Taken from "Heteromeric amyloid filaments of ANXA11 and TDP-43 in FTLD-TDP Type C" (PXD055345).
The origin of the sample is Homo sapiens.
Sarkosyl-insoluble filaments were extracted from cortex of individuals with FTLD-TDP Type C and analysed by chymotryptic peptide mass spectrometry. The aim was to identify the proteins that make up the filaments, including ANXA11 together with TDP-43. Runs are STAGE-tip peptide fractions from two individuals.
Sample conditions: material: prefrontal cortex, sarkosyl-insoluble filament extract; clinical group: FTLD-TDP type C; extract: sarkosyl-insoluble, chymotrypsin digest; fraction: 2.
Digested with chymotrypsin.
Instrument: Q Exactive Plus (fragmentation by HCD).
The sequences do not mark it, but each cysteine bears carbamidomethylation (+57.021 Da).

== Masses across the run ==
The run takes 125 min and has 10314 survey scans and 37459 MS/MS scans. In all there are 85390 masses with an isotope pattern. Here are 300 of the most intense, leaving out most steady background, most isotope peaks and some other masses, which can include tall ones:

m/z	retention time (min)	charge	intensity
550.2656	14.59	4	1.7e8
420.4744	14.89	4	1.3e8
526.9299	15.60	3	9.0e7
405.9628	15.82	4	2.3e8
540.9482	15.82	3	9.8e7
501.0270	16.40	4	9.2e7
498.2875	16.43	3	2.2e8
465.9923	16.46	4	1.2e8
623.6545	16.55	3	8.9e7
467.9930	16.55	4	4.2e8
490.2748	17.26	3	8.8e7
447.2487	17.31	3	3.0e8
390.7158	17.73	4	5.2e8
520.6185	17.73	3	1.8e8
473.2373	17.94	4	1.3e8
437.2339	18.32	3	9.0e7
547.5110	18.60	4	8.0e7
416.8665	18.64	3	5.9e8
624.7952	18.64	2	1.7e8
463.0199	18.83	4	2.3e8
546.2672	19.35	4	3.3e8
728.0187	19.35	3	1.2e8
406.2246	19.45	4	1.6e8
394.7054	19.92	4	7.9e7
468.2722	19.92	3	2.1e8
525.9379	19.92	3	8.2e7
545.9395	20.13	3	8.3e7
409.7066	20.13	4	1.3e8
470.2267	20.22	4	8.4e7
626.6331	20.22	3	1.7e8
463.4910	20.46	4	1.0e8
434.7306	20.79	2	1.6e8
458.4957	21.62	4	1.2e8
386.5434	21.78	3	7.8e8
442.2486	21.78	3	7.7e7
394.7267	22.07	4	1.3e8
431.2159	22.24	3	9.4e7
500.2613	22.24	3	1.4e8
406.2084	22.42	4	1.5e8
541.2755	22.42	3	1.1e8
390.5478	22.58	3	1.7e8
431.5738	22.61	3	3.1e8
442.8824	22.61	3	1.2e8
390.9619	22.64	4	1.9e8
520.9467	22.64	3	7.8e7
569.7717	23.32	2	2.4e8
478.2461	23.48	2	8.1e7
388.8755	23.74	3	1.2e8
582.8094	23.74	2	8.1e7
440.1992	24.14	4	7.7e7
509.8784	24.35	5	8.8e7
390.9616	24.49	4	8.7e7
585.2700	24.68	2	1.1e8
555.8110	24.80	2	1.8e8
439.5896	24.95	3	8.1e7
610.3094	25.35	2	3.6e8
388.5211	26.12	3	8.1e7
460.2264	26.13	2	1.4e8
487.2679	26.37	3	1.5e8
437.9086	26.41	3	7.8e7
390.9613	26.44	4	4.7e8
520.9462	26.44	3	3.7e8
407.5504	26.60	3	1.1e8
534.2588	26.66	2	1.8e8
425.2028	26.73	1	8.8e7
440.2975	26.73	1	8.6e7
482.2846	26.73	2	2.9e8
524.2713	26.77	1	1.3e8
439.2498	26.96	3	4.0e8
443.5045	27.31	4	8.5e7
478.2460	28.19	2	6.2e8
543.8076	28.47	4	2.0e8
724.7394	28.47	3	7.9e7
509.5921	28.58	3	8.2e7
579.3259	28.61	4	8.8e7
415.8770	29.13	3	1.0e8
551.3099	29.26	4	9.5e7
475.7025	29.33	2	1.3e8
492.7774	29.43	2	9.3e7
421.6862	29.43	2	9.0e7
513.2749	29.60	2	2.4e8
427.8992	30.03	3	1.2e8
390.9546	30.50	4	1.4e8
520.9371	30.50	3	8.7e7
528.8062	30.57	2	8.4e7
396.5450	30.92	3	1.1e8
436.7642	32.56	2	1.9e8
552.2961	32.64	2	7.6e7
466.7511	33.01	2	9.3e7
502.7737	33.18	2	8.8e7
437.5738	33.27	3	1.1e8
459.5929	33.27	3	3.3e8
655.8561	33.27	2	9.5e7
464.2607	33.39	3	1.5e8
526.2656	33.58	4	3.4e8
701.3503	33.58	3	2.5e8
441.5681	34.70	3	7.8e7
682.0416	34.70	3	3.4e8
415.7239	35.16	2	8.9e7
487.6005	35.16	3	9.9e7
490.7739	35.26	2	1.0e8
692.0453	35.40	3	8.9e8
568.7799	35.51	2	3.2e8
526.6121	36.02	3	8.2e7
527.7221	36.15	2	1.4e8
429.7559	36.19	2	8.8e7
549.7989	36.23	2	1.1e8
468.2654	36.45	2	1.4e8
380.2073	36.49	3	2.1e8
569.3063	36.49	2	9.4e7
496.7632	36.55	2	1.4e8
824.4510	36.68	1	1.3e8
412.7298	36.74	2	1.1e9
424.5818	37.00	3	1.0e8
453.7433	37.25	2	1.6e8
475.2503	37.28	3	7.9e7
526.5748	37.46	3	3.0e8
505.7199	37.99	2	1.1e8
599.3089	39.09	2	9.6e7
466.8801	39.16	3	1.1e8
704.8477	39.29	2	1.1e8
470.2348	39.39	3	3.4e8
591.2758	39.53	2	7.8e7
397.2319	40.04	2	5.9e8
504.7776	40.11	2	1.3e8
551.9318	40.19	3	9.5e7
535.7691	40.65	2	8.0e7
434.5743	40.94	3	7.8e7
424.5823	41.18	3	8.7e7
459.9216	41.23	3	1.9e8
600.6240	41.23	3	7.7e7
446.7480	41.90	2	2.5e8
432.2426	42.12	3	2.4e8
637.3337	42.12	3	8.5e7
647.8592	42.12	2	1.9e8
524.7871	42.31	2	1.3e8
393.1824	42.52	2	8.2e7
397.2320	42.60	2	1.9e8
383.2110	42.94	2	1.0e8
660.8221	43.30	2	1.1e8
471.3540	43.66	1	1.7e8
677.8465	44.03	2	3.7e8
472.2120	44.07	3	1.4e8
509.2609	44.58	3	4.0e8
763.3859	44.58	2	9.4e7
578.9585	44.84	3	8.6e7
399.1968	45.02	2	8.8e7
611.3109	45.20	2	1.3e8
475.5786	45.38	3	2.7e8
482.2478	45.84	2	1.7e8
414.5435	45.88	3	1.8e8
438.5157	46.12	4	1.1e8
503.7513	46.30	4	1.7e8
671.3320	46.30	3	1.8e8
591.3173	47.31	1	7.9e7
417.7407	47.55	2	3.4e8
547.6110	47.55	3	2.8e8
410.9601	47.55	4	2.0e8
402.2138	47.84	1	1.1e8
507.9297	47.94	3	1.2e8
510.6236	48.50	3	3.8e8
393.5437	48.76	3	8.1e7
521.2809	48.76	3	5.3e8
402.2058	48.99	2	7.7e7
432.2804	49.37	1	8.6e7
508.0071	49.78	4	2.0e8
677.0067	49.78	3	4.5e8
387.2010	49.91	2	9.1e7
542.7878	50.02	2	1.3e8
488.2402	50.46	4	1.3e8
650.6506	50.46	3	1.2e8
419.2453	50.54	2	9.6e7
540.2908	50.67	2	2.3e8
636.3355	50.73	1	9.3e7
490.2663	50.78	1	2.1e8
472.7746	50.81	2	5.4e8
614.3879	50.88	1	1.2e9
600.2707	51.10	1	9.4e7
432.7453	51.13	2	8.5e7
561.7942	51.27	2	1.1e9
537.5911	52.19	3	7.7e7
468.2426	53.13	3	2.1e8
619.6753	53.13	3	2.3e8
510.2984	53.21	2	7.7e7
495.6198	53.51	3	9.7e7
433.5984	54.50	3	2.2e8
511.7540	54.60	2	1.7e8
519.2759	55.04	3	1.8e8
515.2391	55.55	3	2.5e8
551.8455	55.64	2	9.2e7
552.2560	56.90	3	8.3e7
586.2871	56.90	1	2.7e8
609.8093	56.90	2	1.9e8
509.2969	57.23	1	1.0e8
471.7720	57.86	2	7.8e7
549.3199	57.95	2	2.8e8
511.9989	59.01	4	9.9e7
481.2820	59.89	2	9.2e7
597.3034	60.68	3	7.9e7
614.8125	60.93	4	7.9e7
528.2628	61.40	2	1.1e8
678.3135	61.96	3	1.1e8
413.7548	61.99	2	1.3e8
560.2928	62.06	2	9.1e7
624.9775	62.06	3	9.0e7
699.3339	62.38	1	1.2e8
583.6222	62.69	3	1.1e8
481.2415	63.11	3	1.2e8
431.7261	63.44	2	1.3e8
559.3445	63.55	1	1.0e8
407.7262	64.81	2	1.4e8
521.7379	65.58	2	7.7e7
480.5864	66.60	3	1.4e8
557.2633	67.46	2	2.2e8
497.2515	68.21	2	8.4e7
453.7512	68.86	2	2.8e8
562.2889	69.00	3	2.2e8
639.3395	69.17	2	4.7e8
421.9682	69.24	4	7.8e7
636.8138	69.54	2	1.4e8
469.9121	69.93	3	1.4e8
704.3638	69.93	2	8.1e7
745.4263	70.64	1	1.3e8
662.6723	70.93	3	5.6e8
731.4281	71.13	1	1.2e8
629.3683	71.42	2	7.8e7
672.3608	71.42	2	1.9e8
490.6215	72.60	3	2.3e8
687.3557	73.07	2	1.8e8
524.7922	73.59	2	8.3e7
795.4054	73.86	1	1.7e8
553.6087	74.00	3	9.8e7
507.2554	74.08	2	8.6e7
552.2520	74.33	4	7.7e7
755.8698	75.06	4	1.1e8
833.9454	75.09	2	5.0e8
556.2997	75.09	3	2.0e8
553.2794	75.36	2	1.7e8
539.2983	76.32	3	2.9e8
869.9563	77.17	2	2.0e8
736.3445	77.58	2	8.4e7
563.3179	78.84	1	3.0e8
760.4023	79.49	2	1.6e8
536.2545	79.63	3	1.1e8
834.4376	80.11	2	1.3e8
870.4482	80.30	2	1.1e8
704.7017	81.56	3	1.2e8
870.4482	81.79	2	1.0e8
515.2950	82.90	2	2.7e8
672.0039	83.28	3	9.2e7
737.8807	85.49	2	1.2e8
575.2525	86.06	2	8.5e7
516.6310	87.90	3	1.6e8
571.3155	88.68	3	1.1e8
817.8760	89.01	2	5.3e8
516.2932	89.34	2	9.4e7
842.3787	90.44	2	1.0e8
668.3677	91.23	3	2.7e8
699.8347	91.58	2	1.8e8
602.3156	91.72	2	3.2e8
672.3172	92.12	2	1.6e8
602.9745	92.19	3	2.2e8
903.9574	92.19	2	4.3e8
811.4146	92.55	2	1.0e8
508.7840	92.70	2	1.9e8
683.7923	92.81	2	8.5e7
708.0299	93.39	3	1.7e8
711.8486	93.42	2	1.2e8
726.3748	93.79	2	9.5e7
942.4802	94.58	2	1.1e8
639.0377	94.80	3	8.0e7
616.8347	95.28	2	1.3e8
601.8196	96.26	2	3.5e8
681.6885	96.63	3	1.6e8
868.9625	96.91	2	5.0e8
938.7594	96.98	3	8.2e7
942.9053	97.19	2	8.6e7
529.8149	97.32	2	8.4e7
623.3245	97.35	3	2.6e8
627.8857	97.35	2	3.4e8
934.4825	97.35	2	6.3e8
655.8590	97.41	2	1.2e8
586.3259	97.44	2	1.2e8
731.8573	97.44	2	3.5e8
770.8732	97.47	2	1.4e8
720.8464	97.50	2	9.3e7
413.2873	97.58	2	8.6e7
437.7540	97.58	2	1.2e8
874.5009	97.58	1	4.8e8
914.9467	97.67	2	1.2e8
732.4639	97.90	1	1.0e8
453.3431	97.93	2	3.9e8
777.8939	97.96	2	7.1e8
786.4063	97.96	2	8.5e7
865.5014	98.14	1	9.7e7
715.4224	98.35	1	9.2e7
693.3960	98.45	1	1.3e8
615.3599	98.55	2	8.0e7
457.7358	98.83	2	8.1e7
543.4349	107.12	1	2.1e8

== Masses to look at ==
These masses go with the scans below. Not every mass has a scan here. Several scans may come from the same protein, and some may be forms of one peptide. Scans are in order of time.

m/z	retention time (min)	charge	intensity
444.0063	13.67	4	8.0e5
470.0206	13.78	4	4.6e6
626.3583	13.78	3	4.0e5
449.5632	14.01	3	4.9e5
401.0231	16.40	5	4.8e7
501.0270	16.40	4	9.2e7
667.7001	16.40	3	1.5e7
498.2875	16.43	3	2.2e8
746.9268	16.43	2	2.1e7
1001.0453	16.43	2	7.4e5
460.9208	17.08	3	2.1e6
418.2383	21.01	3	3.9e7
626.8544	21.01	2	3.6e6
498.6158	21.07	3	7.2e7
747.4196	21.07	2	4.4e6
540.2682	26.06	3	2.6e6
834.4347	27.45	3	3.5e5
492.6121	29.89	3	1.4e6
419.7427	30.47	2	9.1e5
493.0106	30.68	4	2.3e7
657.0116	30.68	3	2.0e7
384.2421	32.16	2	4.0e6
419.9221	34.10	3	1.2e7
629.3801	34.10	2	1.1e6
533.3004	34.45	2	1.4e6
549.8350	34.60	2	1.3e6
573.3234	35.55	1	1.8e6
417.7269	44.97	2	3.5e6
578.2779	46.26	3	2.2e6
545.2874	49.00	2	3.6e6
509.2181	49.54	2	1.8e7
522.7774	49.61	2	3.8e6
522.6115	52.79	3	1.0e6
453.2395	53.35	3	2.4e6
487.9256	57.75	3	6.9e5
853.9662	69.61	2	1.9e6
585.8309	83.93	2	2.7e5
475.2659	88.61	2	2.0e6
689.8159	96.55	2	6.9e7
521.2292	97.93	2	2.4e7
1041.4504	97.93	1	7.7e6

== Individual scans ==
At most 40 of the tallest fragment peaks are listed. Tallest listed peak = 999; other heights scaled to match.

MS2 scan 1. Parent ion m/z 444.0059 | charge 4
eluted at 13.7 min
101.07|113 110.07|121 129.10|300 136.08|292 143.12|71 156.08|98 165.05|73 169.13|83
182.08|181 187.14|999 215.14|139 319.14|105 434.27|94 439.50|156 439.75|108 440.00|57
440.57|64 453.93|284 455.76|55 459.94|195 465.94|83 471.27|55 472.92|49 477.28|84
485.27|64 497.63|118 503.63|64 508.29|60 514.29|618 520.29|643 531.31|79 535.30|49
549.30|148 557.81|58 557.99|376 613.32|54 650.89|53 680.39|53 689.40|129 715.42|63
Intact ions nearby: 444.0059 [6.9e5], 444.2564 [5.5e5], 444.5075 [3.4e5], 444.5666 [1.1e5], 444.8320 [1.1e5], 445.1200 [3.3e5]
Fragment matches: 182.08 = y1 +Y; 319.14 = y2 +H; 650.89 = y10²⁺; 434.27 = y10³⁺; 715.42 = y11²⁺ +E; 477.28 = y11³⁺; 520.29 = y12³⁺ +E; 557.99 = y13³⁺ +L; 215.14 = b2 +TL; 531.31 = b13³⁺; 187.14 = a2; 439.50 = p-H2O⁴⁺; 439.75 = p-NH3⁴⁺; 110.07 = immonium H; 136.08 = immonium Y; 440.00 = p-NH3⁴⁺+i
Candidates:
1. TLEEKRKEKAKIHY (0.90)

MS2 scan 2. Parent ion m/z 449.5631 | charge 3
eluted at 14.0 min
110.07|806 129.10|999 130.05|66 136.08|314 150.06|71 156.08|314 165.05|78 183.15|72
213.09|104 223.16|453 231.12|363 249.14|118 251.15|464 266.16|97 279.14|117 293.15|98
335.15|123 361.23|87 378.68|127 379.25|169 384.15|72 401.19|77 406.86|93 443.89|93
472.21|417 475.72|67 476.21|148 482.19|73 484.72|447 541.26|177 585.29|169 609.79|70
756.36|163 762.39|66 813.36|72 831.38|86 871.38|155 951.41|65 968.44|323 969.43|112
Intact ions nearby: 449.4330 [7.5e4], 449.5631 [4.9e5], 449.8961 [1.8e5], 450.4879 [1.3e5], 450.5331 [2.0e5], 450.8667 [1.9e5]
Fragment matches: 156.08 = y1 +H; 472.21 = y3 +CR; 585.29 = y4 +I; 293.15 = y4²⁺; 756.36 = y6 +GN; 378.68 = y6²⁺; 871.38 = y7 +D; 968.44 = y8 +P; 484.72 = y8²⁺; 541.26 = y9²⁺ +L; 609.79 = y10²⁺ +H; 406.86 = y10³⁺; 266.16 = b2 +KH; 379.25 = b3 +L; 762.39 = b7; 951.41 = y8-NH3; 475.72 = y8-H2O²⁺; 476.21 = y8-NH3²⁺; 249.14 = b2-NH3; 361.23 = b3-H2O; 443.89 = p-NH3³⁺; 213.09 = int(PD); 223.16 = int(HL-CO); 251.15 = int(HL); 384.15 = int(PDGN); 110.07 = immonium H
Candidates:
1. KHLPDGNICRH (0.99)

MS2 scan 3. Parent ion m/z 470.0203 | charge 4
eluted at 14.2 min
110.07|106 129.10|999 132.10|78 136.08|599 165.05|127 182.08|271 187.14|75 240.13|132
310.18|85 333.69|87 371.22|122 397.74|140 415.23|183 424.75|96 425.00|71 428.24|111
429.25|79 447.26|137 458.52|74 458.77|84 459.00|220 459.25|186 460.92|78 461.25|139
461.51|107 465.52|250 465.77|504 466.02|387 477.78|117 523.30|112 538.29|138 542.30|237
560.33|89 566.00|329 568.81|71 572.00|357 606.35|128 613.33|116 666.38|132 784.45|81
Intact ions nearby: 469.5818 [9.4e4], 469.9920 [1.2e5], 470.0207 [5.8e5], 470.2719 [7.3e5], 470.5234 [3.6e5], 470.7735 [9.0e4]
Fragment matches: 182.08 = y1 +Y; 310.18 = y2 +K; 538.29 = y4 +ID; 666.38 = y5 +K; 333.69 = y5²⁺; 397.74 = y6²⁺ +K; 371.22 = b6²⁺; 428.24 = b7²⁺ +N; 477.78 = b8²⁺ +V; 542.30 = b9²⁺ +E; 606.35 = b10²⁺ +K; 447.26 = b11³⁺ +K; 784.45 = b13²⁺ +ID; 523.30 = b13³⁺; 566.00 = b14³⁺ +K; 465.52 = p-H2O⁴⁺; 465.77 = p-NH3⁴⁺; 136.08 = immonium Y; 466.02 = p-NH3⁴⁺+i
Candidates:
1. RKQAEKNVEKKIDKY (0.98)

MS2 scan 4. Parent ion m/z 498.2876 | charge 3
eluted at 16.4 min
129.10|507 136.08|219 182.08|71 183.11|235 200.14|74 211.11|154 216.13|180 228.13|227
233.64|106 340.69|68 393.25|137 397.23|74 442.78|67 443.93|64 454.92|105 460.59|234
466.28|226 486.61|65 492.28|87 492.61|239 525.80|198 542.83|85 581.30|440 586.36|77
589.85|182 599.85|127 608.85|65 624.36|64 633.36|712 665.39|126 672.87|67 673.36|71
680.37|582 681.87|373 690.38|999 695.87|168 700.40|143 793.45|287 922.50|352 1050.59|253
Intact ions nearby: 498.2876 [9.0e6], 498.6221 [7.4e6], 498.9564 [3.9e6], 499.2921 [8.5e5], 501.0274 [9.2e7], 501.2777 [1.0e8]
Fragment matches: 182.08 = y1 +Y; 466.28 = y3 +RK; 233.64 = y3²⁺; 581.30 = y4 +D; 680.37 = y5 +V; 340.69 = y5²⁺; 793.45 = y6 +I; 397.23 = y6²⁺; 922.50 = y7 +E; 1050.59 = y8 +K; 525.80 = y8²⁺; 589.85 = y9²⁺ +K; 633.36 = y10²⁺ +S; 690.38 = y11²⁺ +N; 460.59 = y11³⁺; 228.13 = b2 +LN; 700.40 = b6; 624.36 = y10-H2O²⁺; 681.87 = y11-NH3²⁺; 211.11 = b2-NH3; 200.14 = a2; 492.28 = p-H2O³⁺; 492.61 = p-NH3³⁺; 216.13 = int(SK); 136.08 = immonium Y
Candidates:
1. LNSKKEIVDRKY (0.99)

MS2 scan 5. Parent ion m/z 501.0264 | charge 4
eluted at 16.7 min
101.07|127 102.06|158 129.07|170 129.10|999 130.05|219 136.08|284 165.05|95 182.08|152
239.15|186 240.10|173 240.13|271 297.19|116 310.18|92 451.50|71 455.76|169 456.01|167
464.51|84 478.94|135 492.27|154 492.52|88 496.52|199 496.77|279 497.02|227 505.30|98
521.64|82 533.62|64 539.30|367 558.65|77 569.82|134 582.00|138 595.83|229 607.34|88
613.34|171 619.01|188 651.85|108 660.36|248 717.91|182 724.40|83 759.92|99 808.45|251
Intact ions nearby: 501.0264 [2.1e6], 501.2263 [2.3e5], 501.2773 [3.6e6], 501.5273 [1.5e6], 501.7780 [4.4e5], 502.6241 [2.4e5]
Fragment matches: 182.08 = y1 +Y; 310.18 = y2 +K; 595.83 = y10²⁺; 660.36 = y11²⁺ +E; 724.40 = y12²⁺ +K; 759.92 = y13²⁺ +A; 808.45 = y14²⁺ +P; 539.30 = y14³⁺; 582.00 = y15³⁺ +K; 130.05 = b1 +(ac)-S; 607.34 = b16³⁺; 651.85 = y11-NH3²⁺; 240.10 = b2-H2O; 102.06 = a1; 496.52 = p-H2O⁴⁺; 496.77 = p-NH3⁴⁺; 297.19 = int(KPA); 101.07 = immonium Q; 136.08 = immonium Y; 497.02 = p-NH3⁴⁺+i
Candidates:
1. (ac)-SQKPAKEGPRLSKNQKY (0.99)

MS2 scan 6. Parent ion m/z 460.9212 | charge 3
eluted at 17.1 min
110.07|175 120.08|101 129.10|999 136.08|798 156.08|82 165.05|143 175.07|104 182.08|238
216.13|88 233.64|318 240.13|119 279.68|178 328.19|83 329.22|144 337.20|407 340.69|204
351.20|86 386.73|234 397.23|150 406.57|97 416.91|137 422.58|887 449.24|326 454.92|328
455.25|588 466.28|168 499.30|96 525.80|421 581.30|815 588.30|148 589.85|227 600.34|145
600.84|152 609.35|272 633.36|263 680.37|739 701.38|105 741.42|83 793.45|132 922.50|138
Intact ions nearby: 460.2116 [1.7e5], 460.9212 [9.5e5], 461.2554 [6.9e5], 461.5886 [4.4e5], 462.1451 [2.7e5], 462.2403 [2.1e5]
Relative to scan 4, the neutral mass is about 112.10 Da lighter. The peaks in common include scan 4's y5, y5²⁺, y6, y6²⁺, y7, y8²⁺, y9²⁺ and y10²⁺. Moved by the same mass: that scan's b6 to 588.30 (b5 here).
Fragment matches: 182.08 = y1 +Y; 466.28 = y3 +RK; 233.64 = y3²⁺; 581.30 = y4 +D; 680.37 = y5 +V; 340.69 = y5²⁺; 793.45 = y6 +I; 397.23 = y6²⁺; 922.50 = y7 +E; 525.80 = y8²⁺ +K; 589.85 = y9²⁺ +K; 633.36 = y10²⁺ +S; 422.58 = y10³⁺; 588.30 = b5; 701.38 = b6 +I; 351.20 = b6²⁺; 600.34 = b10²⁺; 175.07 = a2; 454.92 = p-H2O³⁺; 455.25 = p-NH3³⁺; 216.13 = int(SK); 499.30 = int(VDRK); 136.08 = immonium Y
Candidates:
1. N(deam)SKKEIVDRKY (0.99)

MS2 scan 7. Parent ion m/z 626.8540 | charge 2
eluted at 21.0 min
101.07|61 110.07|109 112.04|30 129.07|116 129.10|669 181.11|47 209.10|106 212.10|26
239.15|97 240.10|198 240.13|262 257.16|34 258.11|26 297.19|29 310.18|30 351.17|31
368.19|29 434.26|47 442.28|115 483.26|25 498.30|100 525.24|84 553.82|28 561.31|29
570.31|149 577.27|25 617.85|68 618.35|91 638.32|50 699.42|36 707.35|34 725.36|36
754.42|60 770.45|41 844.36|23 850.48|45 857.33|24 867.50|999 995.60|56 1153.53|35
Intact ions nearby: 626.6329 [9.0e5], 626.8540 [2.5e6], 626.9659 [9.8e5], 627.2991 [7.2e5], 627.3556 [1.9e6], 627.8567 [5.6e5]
Fragment matches: 442.28 = y4; 699.42 = y6 +KE; 770.45 = y7 +A; 867.50 = y8 +P; 434.26 = y8²⁺; 995.60 = y9 +K; 498.30 = y9²⁺; 258.11 = b2 +(ac)-SQ; 483.26 = b4 +KP; 561.31 = b10²⁺; 850.48 = y8-NH3; 553.82 = y10-NH3²⁺; 240.10 = b2-H2O; 368.19 = b3-H2O; 617.85 = p-H2O²⁺; 618.35 = p-NH3²⁺; 257.16 = int(QK); 297.19 = int(KPA); 101.07 = immonium Q
Candidates:
1. (ac)-SQKPAKEGPRL (0.99)
Probable co-eluting peptide: HATSGALSPAKDCGSQKY (3+, m/z 626.63): 209.10 = b2; 310.18 = y2; 525.24 = b6; 638.32 = b7; 725.36 = b8; 1153.53 = y10

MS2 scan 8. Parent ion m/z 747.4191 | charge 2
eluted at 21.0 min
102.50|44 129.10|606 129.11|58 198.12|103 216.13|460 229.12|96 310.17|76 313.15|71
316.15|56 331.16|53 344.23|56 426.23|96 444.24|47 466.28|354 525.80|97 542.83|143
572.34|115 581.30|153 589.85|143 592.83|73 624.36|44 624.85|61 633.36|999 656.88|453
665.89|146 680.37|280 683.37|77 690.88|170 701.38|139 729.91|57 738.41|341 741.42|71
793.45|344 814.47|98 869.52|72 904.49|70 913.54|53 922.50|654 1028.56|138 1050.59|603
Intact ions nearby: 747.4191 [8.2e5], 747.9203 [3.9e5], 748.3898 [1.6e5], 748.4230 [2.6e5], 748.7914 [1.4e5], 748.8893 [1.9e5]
Against scan 4, the neutral mass is about 0.98 Da heavier. Shared peaks include scan 4's y4, y5, y6, y7, y8, y8²⁺, y9²⁺ and y10²⁺. Shifted by that mass, divided by the ion's charge: that scan's b2 to 229.12, b6 to 701.38, y11²⁺ to 690.88.
Fragment matches: 310.17 = y2 +KY; 466.28 = y3 +R; 581.30 = y4 +D; 680.37 = y5 +V; 793.45 = y6 +I; 922.50 = y7 +E; 1050.59 = y8 +K; 525.80 = y8²⁺; 589.85 = y9²⁺ +K; 633.36 = y10²⁺ +S; 690.88 = y11²⁺ +N(deam); 229.12 = b2 +LN(deam); 316.15 = b3 +S; 444.24 = b4 +K; 572.34 = b5 +K; 701.38 = b6 +E; 814.47 = b7 +I; 913.54 = b8 +V; 1028.56 = b9 +D; 592.83 = b10²⁺ +R; 656.88 = b11²⁺ +K; 904.49 = y7-H2O; 624.36 = y10-H2O²⁺; 624.85 = y10-NH3²⁺; 426.23 = b4-H2O; 683.37 = b6-H2O; 738.41 = p-H2O²⁺; 198.12 = int(SK-H2O); 216.13 = int(SK); 313.15 = int(N(deam)SK-H2O); 331.16 = int(N(deam)SK); 344.23 = int(SKK)
Candidates:
1. LN(deam)SKKEIVDRKY (0.99)

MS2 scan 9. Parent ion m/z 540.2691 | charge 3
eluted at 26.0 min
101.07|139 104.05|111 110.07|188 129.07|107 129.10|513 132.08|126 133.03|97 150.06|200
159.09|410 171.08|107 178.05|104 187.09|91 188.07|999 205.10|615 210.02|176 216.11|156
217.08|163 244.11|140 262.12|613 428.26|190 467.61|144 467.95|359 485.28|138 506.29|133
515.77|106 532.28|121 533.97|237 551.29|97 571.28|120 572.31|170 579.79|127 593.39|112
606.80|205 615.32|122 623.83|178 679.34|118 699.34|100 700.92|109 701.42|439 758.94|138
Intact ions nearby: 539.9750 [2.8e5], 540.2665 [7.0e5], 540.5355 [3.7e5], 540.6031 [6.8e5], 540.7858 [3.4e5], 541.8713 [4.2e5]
Fragment matches: 205.10 = y1 +W; 262.12 = y2 +G; 428.26 = b4; 485.28 = b5 +G; 572.31 = b6 +S; 515.77 = b10²⁺; 551.29 = b11²⁺ +A; 579.79 = b12²⁺ +G; 615.32 = b13²⁺ +A; 679.34 = b14²⁺ +Q; 187.09 = y1-H2O; 244.11 = y2-H2O; 571.28 = b12-NH3²⁺; 606.80 = b13-NH3²⁺; 699.34 = b15-NH3²⁺; 101.07 = immonium Q; 159.09 = immonium W
Candidates:
1. RATVGSKSENAGAQGW (0.99)

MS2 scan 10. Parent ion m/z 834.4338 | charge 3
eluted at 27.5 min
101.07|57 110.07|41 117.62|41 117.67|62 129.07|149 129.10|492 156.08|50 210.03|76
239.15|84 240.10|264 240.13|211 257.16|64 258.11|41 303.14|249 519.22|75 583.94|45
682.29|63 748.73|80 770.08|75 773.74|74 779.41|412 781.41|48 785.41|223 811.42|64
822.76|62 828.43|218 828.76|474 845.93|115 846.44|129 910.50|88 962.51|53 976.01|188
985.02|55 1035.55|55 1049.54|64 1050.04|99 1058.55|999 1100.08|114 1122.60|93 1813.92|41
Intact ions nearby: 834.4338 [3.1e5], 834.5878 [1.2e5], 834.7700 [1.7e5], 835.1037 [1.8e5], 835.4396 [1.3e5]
Relative to scan 5, this peptide measures about 500.20 Da heavier. Shifted by that mass, divided by the ion's charge: scan 5's y1 to 682.29 (y5 here), y10²⁺ to 845.93 (y14²⁺ here), y14²⁺ to 1058.55 (y18²⁺ here), y15³⁺ to 748.73 (y19³⁺ here).
Fragment matches: 303.14 = y2 +HF; 519.22 = y4 +SE; 682.29 = y5 +Y; 845.93 = y14²⁺; 1058.55 = y18²⁺; 1122.60 = y19²⁺ +K; 748.73 = y19³⁺; 258.11 = b2 +(ac)-SQ; 811.42 = b7; 910.50 = b16²⁺; 1035.55 = b18²⁺ +YS; 1100.08 = b19²⁺ +E; 1049.54 = y18-H2O²⁺; 1050.04 = y18-NH3²⁺; 240.10 = b2-H2O; 828.43 = p-H2O³⁺; 828.76 = p-NH3³⁺; 257.16 = int(QK); 101.07 = immonium Q; 110.07 = immonium H
Candidates:
1. (ac)-SQKPAKEGPRLSKNQKYSEHF (0.90)

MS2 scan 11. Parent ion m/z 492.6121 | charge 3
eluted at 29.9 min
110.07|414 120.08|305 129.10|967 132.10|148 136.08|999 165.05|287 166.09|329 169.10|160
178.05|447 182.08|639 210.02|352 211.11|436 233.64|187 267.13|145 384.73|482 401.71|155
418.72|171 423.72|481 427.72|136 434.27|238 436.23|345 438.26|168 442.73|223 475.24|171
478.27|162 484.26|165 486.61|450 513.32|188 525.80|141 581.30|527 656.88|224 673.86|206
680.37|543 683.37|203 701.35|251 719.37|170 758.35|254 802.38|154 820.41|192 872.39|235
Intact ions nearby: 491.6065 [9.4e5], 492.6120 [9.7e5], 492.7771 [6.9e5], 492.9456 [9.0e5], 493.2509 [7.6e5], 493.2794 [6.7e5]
Compared with scan 4, this peptide measures about 17.03 Da lighter. The peaks in common include scan 4's y1, y3²⁺, y4, y5 and y8²⁺. Moved by the same mass: scan 4's b2 to 211.11, b6 to 683.37.
Fragment matches: 182.08 = y1 +Y; 233.64 = y3²⁺ +RK; 581.30 = y4 +D; 680.37 = y5 +V; 525.80 = y8²⁺ +KEI; 211.11 = b2 +LN(-nh3); 683.37 = b6; 486.61 = p-H2O³⁺; 136.08 = immonium Y
Candidates:
1. LN(-nh3)SKKEIVDRKY (0.70)

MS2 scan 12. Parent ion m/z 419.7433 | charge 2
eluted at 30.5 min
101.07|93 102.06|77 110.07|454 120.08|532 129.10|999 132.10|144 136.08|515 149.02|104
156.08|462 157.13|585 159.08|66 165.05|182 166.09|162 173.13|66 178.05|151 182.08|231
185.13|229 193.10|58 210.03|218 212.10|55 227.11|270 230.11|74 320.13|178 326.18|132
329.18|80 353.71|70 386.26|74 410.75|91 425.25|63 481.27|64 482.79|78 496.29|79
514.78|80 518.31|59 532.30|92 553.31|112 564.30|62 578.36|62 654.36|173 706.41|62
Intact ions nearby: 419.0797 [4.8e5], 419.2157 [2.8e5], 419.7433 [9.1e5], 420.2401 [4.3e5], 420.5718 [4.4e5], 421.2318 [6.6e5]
Fragment matches: 156.08 = y1 +H; 227.11 = y2 +A; 326.18 = y3 +V; 425.25 = y4 +V; 496.29 = y5 +A; 553.31 = y6 +G; 654.36 = y7 +T; 185.13 = b2 +AL; 157.13 = a2; 212.10 = int(TGA-H2O); 230.11 = int(TGA); 329.18 = int(TGAV); 110.07 = immonium H
Candidates:
1. ALTGAVVAH (0.99)

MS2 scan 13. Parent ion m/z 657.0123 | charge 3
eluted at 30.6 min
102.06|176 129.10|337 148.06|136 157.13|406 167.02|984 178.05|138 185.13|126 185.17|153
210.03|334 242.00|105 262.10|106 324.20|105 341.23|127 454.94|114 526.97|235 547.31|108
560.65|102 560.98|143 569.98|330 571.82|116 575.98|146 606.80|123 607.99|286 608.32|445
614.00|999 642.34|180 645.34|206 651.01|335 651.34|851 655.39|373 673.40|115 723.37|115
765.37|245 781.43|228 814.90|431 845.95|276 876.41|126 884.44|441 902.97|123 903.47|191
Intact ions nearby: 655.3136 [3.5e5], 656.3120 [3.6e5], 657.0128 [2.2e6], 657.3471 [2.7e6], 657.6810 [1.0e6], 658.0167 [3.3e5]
Fragment matches: 148.06 = y1 +E; 262.10 = y2 +N; 876.41 = y7; 765.37 = y13²⁺; 814.90 = y14²⁺ +V; 185.13 = b2 +AI; 341.23 = b3 +R; 655.39 = b6 +VTN; 547.31 = b10²⁺; 884.44 = y15-NH3²⁺; 324.20 = b3-NH3; 673.40 = b12-NH3²⁺; 781.43 = b14-NH3²⁺; 845.95 = b15-NH3²⁺; 902.97 = b16-NH3²⁺; 157.13 = a2; 651.01 = p-H2O³⁺; 651.34 = p-NH3³⁺; 102.06 = immonium E; 903.47 = b16-NH3²⁺+i
Candidates:
1. AIRVTNPNARLRSEENE (0.90)

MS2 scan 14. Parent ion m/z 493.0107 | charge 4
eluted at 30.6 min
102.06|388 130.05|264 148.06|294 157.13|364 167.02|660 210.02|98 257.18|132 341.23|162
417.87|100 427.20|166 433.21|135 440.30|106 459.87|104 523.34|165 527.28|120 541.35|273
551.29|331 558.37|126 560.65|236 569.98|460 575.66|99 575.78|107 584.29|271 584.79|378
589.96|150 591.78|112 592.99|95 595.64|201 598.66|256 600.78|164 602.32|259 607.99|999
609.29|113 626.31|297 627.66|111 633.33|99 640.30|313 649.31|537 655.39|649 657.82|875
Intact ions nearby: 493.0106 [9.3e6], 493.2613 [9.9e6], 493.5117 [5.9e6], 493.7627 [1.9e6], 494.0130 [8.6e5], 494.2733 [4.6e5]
The same neutral mass as scan 13, at another charge and at about the same time. The peaks in common include that scan's b3, b6 and y1.
Fragment matches: 148.06 = y1 +E; 609.29 = y10²⁺; 657.82 = y11²⁺ +P; 595.64 = y15³⁺; 633.33 = y16³⁺ +I; 341.23 = b3 +AIR; 440.30 = b4 +V; 541.35 = b5 +T; 655.39 = b6 +N; 569.98 = b15³⁺; 607.99 = b16³⁺ +N; 130.05 = y1-H2O; 600.78 = y10-NH3²⁺; 649.31 = y11-NH3²⁺; 523.34 = b5-H2O; 157.13 = a2; 102.06 = immonium E
Candidates:
1. AIRVTNPNARLRSEENE (0.99)

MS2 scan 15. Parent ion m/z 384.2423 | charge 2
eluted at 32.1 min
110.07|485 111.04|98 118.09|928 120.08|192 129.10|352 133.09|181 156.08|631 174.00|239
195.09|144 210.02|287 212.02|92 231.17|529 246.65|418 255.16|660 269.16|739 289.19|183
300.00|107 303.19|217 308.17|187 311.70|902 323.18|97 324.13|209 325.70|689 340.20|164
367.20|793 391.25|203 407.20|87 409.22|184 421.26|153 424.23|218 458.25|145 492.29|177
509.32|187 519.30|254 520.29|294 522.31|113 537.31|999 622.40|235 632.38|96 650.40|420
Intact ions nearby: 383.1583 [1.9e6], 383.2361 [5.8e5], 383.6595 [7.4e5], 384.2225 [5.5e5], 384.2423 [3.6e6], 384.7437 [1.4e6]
Fragment matches: 118.09 = y1 +V; 231.17 = y2 +L; 424.23 = b4; 537.31 = b5 +L; 269.16 = b5²⁺; 650.40 = b6 +L; 325.70 = b6²⁺; 407.20 = b4-NH3; 519.30 = b5-H2O; 520.29 = b5-NH3; 632.38 = b6-H2O; 509.32 = a5; 622.40 = a6; 195.09 = int(HG); 308.17 = int(HGL); 409.22 = int(THGL); 421.26 = int(HGLL); 110.07 = immonium H
Candidates:
1. KTHGLLV (0.45)

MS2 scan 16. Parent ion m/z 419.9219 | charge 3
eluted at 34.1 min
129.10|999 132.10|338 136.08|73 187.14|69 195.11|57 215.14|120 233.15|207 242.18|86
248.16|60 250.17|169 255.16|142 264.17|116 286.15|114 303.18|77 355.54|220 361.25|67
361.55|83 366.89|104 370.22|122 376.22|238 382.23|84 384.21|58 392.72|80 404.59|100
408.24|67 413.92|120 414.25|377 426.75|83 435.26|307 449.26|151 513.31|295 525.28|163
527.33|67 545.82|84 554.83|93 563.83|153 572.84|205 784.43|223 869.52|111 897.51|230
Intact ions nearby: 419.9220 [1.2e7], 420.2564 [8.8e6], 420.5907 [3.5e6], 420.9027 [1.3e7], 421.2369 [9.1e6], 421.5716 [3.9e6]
Fragment matches: 132.10 = y1 +L; 233.15 = y2 +T; 361.25 = y3 +K; 286.15 = b2 +RE; 414.25 = b3 +K; 527.33 = b4 +L; 264.17 = b4²⁺; 784.43 = b6 +QE; 392.72 = b6²⁺; 897.51 = b7 +I; 449.26 = b7²⁺; 513.31 = b8²⁺ +K; 563.83 = b9²⁺ +T; 215.14 = y2-H2O; 255.16 = b4-H2O²⁺; 384.21 = b6-NH3²⁺; 554.83 = b9-H2O²⁺; 869.52 = a7; 413.92 = p-H2O³⁺; 242.18 = int(KL)
Candidates:
1. REKLQEIKTL (0.99)

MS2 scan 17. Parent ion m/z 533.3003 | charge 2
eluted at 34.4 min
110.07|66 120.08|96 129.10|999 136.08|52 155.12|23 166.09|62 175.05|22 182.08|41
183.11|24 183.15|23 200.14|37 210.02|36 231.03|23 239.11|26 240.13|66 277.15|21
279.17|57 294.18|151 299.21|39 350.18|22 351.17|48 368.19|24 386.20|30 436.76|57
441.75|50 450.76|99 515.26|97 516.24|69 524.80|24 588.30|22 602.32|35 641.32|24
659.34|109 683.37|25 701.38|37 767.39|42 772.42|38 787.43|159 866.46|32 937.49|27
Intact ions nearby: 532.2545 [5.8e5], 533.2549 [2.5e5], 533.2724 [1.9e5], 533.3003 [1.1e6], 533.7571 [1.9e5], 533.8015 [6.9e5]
Fragment matches: 166.09 = y1 +F; 279.17 = y2 +I; 767.39 = y7; 866.46 = y8 +V; 937.49 = y9 +A; 200.14 = b2 +KA; 299.21 = b3 +V; 659.34 = b7; 787.43 = b8 +K; 450.76 = b9²⁺ +I; 183.11 = b2-NH3; 641.32 = b7-H2O; 441.75 = b9-H2O²⁺; 120.08 = immonium F
Candidates:
1. KAVGSSEKIF (0.99)

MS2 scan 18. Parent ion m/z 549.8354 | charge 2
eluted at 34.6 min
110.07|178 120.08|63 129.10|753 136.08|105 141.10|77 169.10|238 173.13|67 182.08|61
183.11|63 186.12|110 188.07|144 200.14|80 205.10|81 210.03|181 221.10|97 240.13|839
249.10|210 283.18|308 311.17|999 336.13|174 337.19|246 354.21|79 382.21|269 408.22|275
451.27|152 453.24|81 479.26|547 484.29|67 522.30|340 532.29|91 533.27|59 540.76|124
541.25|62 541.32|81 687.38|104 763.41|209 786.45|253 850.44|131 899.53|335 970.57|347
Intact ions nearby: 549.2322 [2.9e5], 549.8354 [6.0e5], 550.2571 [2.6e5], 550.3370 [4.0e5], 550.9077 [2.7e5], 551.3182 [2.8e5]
Fragment matches: 687.38 = y6; 786.45 = y7 +V; 899.53 = y8 +I; 970.57 = y9 +A; 200.14 = b2 +KA; 484.29 = b9²⁺; 183.11 = b2-NH3; 541.32 = p-NH3²⁺
Candidates:
1. KAIVERAAQL (0.85)
2. KALVEAAARIG (0.15)
Another sequence also explains some of the peaks.

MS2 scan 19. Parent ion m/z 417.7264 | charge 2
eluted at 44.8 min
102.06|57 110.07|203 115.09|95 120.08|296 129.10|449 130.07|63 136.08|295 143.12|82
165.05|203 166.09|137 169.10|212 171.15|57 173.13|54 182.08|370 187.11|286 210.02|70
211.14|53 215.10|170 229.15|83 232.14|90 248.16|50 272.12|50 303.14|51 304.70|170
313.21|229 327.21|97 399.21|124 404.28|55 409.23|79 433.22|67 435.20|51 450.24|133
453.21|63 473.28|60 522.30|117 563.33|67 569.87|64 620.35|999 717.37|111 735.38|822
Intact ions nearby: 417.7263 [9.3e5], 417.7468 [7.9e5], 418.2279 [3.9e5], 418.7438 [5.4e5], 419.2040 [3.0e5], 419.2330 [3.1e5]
Fragment matches: 166.09 = y1 +F; 450.24 = y3 +RQ; 563.33 = y4 +I; 620.35 = y5 +G; 735.38 = y6 +D; 215.10 = b2 +VD; 272.12 = b3 +G; 433.22 = y3-NH3; 717.37 = y6-H2O; 187.11 = a2; 327.21 = int(GIR); 120.08 = immonium F
Candidates:
1. VDGIRQF (0.99)

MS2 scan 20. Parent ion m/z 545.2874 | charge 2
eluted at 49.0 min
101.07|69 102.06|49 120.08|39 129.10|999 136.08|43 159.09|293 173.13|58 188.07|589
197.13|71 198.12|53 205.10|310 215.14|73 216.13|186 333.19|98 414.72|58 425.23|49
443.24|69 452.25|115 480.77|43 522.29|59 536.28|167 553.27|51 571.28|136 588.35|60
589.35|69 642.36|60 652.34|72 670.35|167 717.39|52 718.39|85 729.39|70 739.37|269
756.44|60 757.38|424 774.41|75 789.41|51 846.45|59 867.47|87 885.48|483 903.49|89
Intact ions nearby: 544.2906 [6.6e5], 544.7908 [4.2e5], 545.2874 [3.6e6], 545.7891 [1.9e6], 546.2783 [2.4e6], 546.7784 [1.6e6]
Fragment matches: 205.10 = y1 +W; 333.19 = y2 +K; 480.77 = y8²⁺; 571.28 = b5; 670.35 = b6 +V; 757.38 = b7 +S; 885.48 = b8 +K; 443.24 = b8²⁺; 553.27 = b5-H2O; 652.34 = b6-H2O; 739.37 = b7-H2O; 867.47 = b8-H2O; 102.06 = a1; 642.36 = a6; 729.39 = a7; 536.28 = p-H2O²⁺; 198.12 = int(SK-H2O); 216.13 = int(SK); 159.09 = immonium W
Candidates:
1. EGIRDVSKW (0.99)

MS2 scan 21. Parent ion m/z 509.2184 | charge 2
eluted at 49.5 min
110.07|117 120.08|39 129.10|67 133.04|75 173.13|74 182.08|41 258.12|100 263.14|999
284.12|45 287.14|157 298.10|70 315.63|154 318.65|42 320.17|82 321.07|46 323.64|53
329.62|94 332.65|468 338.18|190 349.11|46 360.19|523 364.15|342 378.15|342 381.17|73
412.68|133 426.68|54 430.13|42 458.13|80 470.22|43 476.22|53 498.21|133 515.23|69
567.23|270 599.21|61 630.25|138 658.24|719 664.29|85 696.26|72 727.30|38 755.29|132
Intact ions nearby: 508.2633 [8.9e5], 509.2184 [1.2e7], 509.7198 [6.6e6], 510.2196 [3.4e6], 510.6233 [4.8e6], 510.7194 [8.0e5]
Fragment matches: 263.14 = y2 +PF; 360.19 = y3 +P; 338.18 = b3 +SIH; 498.21 = b4 +C; 658.24 = b5 +C; 329.62 = b5²⁺; 755.29 = b6 +P; 378.15 = b6²⁺; 426.68 = b7²⁺ +P; 320.17 = b3-H2O; 173.13 = a2; 470.22 = a4; 630.25 = a5; 727.30 = a6; 298.10 = int(HC); 321.07 = int(CC); 458.13 = int(HCC); 110.07 = immonium H; 120.08 = immonium F; 133.04 = immonium C(cam)
Candidates:
1. SIHCCPPF (0.99)

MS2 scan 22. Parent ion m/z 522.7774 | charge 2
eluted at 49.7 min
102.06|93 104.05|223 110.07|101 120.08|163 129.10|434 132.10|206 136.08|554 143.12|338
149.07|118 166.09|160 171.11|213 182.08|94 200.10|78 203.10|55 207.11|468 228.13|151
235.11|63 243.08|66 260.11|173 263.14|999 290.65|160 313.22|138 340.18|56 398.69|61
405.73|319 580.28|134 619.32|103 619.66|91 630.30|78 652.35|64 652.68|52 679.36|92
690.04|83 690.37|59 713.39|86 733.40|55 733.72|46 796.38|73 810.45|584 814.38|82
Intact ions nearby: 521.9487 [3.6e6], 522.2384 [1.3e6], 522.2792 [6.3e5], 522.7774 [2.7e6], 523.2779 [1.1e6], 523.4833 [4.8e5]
Fragment matches: 132.10 = y1 +L; 713.39 = y6; 810.45 = y7 +P; 405.73 = y7²⁺; 235.11 = b2 +AY; 814.38 = b7; 796.38 = b7-H2O; 398.69 = b7-H2O²⁺; 207.11 = a2; 580.28 = int(PNRPD); 679.36 = int(PNRPDV); 136.08 = immonium Y
Candidates:
1. AYPNRPDVL (0.99)

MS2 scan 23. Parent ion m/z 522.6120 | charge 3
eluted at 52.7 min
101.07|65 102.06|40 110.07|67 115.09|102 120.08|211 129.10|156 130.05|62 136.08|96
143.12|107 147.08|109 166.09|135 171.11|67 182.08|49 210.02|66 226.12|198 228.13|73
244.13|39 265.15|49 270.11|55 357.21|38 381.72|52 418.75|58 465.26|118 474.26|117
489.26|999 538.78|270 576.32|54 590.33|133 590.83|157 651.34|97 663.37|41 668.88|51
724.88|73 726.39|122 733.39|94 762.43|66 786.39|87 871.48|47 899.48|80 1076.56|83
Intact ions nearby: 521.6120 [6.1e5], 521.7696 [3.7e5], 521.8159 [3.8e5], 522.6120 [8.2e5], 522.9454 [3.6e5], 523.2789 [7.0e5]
Fragment matches: 166.09 = y1 +F; 265.15 = y2 +V; 663.37 = b6; 762.43 = b7 +V; 381.72 = b7²⁺; 474.26 = b9²⁺ +GQ; 1076.56 = b10 +E; 538.78 = b10²⁺; 651.34 = b12²⁺ +PQ; 228.13 = int(AVG); 101.07 = immonium Q; 102.06 = immonium E; 110.07 = immonium H; 120.08 = immonium F
Candidates:
1. HRQVAAVGQEPQVF (0.90)

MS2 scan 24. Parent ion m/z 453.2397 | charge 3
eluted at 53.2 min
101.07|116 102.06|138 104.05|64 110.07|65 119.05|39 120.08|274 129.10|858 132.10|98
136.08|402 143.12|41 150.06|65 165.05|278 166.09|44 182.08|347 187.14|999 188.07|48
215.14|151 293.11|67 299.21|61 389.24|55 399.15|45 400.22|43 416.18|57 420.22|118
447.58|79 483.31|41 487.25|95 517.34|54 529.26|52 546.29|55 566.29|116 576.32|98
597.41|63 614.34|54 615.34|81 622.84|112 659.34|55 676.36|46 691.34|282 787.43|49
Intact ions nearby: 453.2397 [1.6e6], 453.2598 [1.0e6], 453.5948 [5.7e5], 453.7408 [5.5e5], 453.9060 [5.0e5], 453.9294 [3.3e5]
Relative to scan 17, the neutral mass is about 292.11 Da heavier. Recurring here: scan 17's b3, b7 and b8.
Fragment matches: 182.08 = y1 +Y; 299.21 = b3 +KAV; 659.34 = b7; 787.43 = b8 +K; 293.11 = y2-H2O; 102.06 = immonium E; 120.08 = immonium F; 136.08 = immonium Y
Candidates:
1. KAVGSSEKIFEY (0.90)

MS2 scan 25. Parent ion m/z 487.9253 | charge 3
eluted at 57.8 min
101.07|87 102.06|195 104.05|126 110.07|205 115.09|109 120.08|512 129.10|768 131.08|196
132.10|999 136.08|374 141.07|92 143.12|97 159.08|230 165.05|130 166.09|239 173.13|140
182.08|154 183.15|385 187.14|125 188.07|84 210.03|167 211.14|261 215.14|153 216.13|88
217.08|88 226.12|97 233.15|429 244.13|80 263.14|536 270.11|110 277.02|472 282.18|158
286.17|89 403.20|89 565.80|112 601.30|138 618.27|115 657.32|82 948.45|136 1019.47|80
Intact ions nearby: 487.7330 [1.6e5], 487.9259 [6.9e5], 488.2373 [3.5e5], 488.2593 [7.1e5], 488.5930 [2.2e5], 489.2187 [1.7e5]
Fragment matches: 132.10 = y1 +L; 233.15 = y2 +T; 159.08 = b2 +AS; 618.27 = b6; 948.45 = b9 +MKA; 215.14 = y2-H2O; 286.17 = y3-H2O; 141.07 = b2-H2O; 270.11 = b3-H2O; 657.32 = b13-NH3²⁺; 131.08 = a2; 282.18 = int(APL); 102.06 = immonium E; 104.05 = immonium M
Candidates:
1. ASESKDMKAPLATL (0.90)

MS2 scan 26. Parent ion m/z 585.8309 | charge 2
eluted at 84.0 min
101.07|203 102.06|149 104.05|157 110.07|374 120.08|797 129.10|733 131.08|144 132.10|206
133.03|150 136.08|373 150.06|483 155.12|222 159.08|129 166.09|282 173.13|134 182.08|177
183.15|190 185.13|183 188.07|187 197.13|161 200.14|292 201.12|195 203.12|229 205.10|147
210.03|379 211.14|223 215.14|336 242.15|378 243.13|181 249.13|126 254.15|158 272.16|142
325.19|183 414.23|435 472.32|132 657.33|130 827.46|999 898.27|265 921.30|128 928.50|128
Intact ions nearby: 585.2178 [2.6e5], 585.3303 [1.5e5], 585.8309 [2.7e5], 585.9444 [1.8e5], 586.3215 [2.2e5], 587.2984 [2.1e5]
Fragment matches: 132.10 = y1 +L; 472.32 = y4 +LRA; 827.46 = y7 +PEE; 414.23 = y7²⁺; 928.50 = y8 +T; 242.15 = b3 +AGL; 185.13 = y2-H2O; 325.19 = b4-H2O; 101.07 = a2; 254.15 = int(GLT-H2O); 272.16 = int(GLT); 102.06 = immonium E
Candidates:
1. AGLTPEELRAL as its M+1 isotope (0.90)

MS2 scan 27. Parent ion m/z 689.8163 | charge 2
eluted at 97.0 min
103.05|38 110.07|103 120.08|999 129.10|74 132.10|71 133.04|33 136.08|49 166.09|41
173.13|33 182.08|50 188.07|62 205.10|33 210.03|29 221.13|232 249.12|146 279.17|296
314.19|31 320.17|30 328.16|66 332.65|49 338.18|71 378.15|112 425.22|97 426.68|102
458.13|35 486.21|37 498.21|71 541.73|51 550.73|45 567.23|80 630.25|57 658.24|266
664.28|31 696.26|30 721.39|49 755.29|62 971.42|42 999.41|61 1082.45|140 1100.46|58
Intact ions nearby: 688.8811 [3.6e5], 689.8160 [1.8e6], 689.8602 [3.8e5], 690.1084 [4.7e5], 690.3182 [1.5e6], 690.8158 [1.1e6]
Against scan 21, the neutral mass is about 361.20 Da heavier. Recurring here: that scan's b3, b4, b5, b6, b6²⁺ and b7²⁺. Moved by the same mass: that scan's y3 to 721.39 (y6 here).
Fragment matches: 132.10 = y1 +L; 279.17 = y2 +F; 721.39 = y6; 338.18 = b3 +SIH; 498.21 = b4 +C; 658.24 = b5 +C; 755.29 = b6 +P; 378.15 = b6²⁺; 426.68 = b7²⁺ +P; 999.41 = b8 +F; 1100.46 = b9 +T; 550.73 = b9²⁺; 320.17 = b3-H2O; 1082.45 = b9-H2O; 541.73 = b9-H2O²⁺; 173.13 = a2; 630.25 = a5; 971.42 = a8; 221.13 = int(FT-CO); 249.12 = int(FT); 458.13 = int(HCC); 110.07 = immonium H; 120.08 = immonium F; 133.04 = immonium C(cam)
Candidates:
1. SIHCCPPFTFL (0.99)

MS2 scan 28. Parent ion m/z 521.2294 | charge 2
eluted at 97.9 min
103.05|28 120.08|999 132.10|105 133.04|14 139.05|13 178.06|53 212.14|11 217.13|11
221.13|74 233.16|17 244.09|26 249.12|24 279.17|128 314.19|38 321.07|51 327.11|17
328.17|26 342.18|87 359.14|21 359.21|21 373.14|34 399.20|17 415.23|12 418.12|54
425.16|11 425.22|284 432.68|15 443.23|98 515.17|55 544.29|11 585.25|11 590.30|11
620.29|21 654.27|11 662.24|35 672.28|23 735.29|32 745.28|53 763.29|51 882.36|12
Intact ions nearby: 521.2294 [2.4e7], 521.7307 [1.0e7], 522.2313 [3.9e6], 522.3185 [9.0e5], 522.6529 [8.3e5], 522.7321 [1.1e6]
Compared with scan 27, this peptide measures about 337.17 Da lighter. The peaks in common include scan 27's y1 and y2. Moved by the same mass: scan 27's b5 to 321.07 (b2 here), b6 to 418.12 (b3 here), b8 to 662.24 (b5 here), b9 to 763.29 (b6 here).
Fragment matches: 132.10 = y1 +L; 279.17 = y2 +F; 321.07 = b2 +CC; 418.12 = b3 +P; 515.17 = b4 +P; 662.24 = b5 +F; 763.29 = b6 +T; 745.28 = b6-H2O; 133.04 = a1; 735.29 = a6; 221.13 = int(FT-CO); 249.12 = int(FT); 342.18 = int(PPF); 443.23 = int(PPFT); 590.30 = int(PPFTF); 120.08 = immonium F
Candidates:
1. CCPPFTFL (0.99)

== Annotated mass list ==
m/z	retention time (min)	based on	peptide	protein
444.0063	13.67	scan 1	TLEEKRKEKAKIHY	RPL13A (or a close relative)
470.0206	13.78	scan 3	RKQAEKNVEKKIDKY	RPL13A
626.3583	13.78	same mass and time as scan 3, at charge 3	RKQAEKNVEKKIDKY	RPL13A
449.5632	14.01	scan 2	KHLPDGNICRH	BPHL
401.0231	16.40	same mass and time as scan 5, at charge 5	(ac)-SQKPAKEGPRLSKNQKY	MOBP
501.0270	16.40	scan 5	(ac)-SQKPAKEGPRLSKNQKY	MOBP
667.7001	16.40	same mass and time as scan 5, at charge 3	(ac)-SQKPAKEGPRLSKNQKY	MOBP
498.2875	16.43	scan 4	LNSKKEIVDRKY	MOBP
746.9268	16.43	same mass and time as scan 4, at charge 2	LNSKKEIVDRKY	MOBP
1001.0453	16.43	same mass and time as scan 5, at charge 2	(ac)-SQKPAKEGPRLSKNQKY	MOBP
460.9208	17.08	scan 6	N(deam)SKKEIVDRKY	MOBP
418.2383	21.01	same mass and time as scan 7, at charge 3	(ac)-SQKPAKEGPRL	MOBP
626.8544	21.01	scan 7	(ac)-SQKPAKEGPRL	MOBP
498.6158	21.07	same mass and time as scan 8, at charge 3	LN(deam)SKKEIVDRKY	MOBP
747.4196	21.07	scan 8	LN(deam)SKKEIVDRKY	MOBP
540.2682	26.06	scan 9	RATVGSKSENAGAQGW	TAP1
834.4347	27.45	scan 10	(ac)-SQKPAKEGPRLSKNQKYSEHF	MOBP
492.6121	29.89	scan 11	LN(-nh3)SKKEIVDRKY (uncertain)	MOBP, if the peptide is right
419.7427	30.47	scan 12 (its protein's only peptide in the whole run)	ALTGAVVAH	SYVN1 (rests on one peptide)
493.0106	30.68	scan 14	AIRVTNPNARLRSEENE	RPL32
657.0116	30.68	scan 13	AIRVTNPNARLRSEENE	RPL32
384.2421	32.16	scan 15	KTHGLLV (only a guess)	RPL13A, if the peptide is right
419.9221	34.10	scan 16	REKLQEIKTL	TAP1
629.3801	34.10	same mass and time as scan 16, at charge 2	REKLQEIKTL	TAP1
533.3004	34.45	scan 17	KAVGSSEKIF	TAP1
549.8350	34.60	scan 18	KAIVERAAQL	RPL32
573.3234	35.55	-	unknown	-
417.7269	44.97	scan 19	VDGIRQF	BPHL
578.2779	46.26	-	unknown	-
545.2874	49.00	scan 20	EGIRDVSKW	BPHL
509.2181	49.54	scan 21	SIHCCPPF	MOBP
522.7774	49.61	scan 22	AYPNRPDVL	TAP1
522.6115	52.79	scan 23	HRQVAAVGQEPQVF	TAP1
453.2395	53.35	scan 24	KAVGSSEKIFEY	TAP1
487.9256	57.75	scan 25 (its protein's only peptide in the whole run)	ASESKDMKAPLATL	TTC39C (rests on one peptide)
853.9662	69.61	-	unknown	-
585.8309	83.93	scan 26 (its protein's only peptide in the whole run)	AGLTPEELRAL as its M+1 isotope	SYVN1 (rests on one peptide)
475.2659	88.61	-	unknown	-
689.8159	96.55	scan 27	SIHCCPPFTFL	MOBP
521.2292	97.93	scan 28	CCPPFTFL	MOBP
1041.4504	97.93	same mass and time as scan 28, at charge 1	CCPPFTFL	MOBP

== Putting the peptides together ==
- Scans 1 and 3: 2 peptides of Large ribosomal subunit protein uL13 (RPL13A, P40429). These scans cover residues 155-168 and 178-192 of its 203 residues. 1 of the peptides could also come from a close relative. Scan 15 may belong here too.
- Scans 2, 19 and 20: 3 peptides of Serine hydrolase BPHL (BPHL, Q86WA6). These scans cover residues 177-185 and 210-227 of its 291 residues.
- Scans 4, 5, 6, 7, 8, 10, 21, 27 and 28: 8 peptides of Myelin-associated oligodendrocyte basic protein (MOBP, Q13875). These scans cover residues 2-44 of its 183 residues. Scan 11 may belong here too.
- Scans 9, 16, 17, 22, 23 and 24: 6 peptides of Antigen peptide transporter 1 (TAP1, Q03518). These scans cover residues 77-92, 391-400, 470-481, 511-519 and 578-591 of its 748 residues.
- Scans 12 and 26: 2 peptides of E3 ubiquitin-protein ligase synoviolin (SYVN1, Q86TM6). These scans cover residues 13-21 and 482-492 of its 617 residues.
- Scans 13, 14 and 18: 2 peptides of Large ribosomal subunit protein eL32 (RPL32, P62910). These scans cover residues 109-135 of its 135 residues.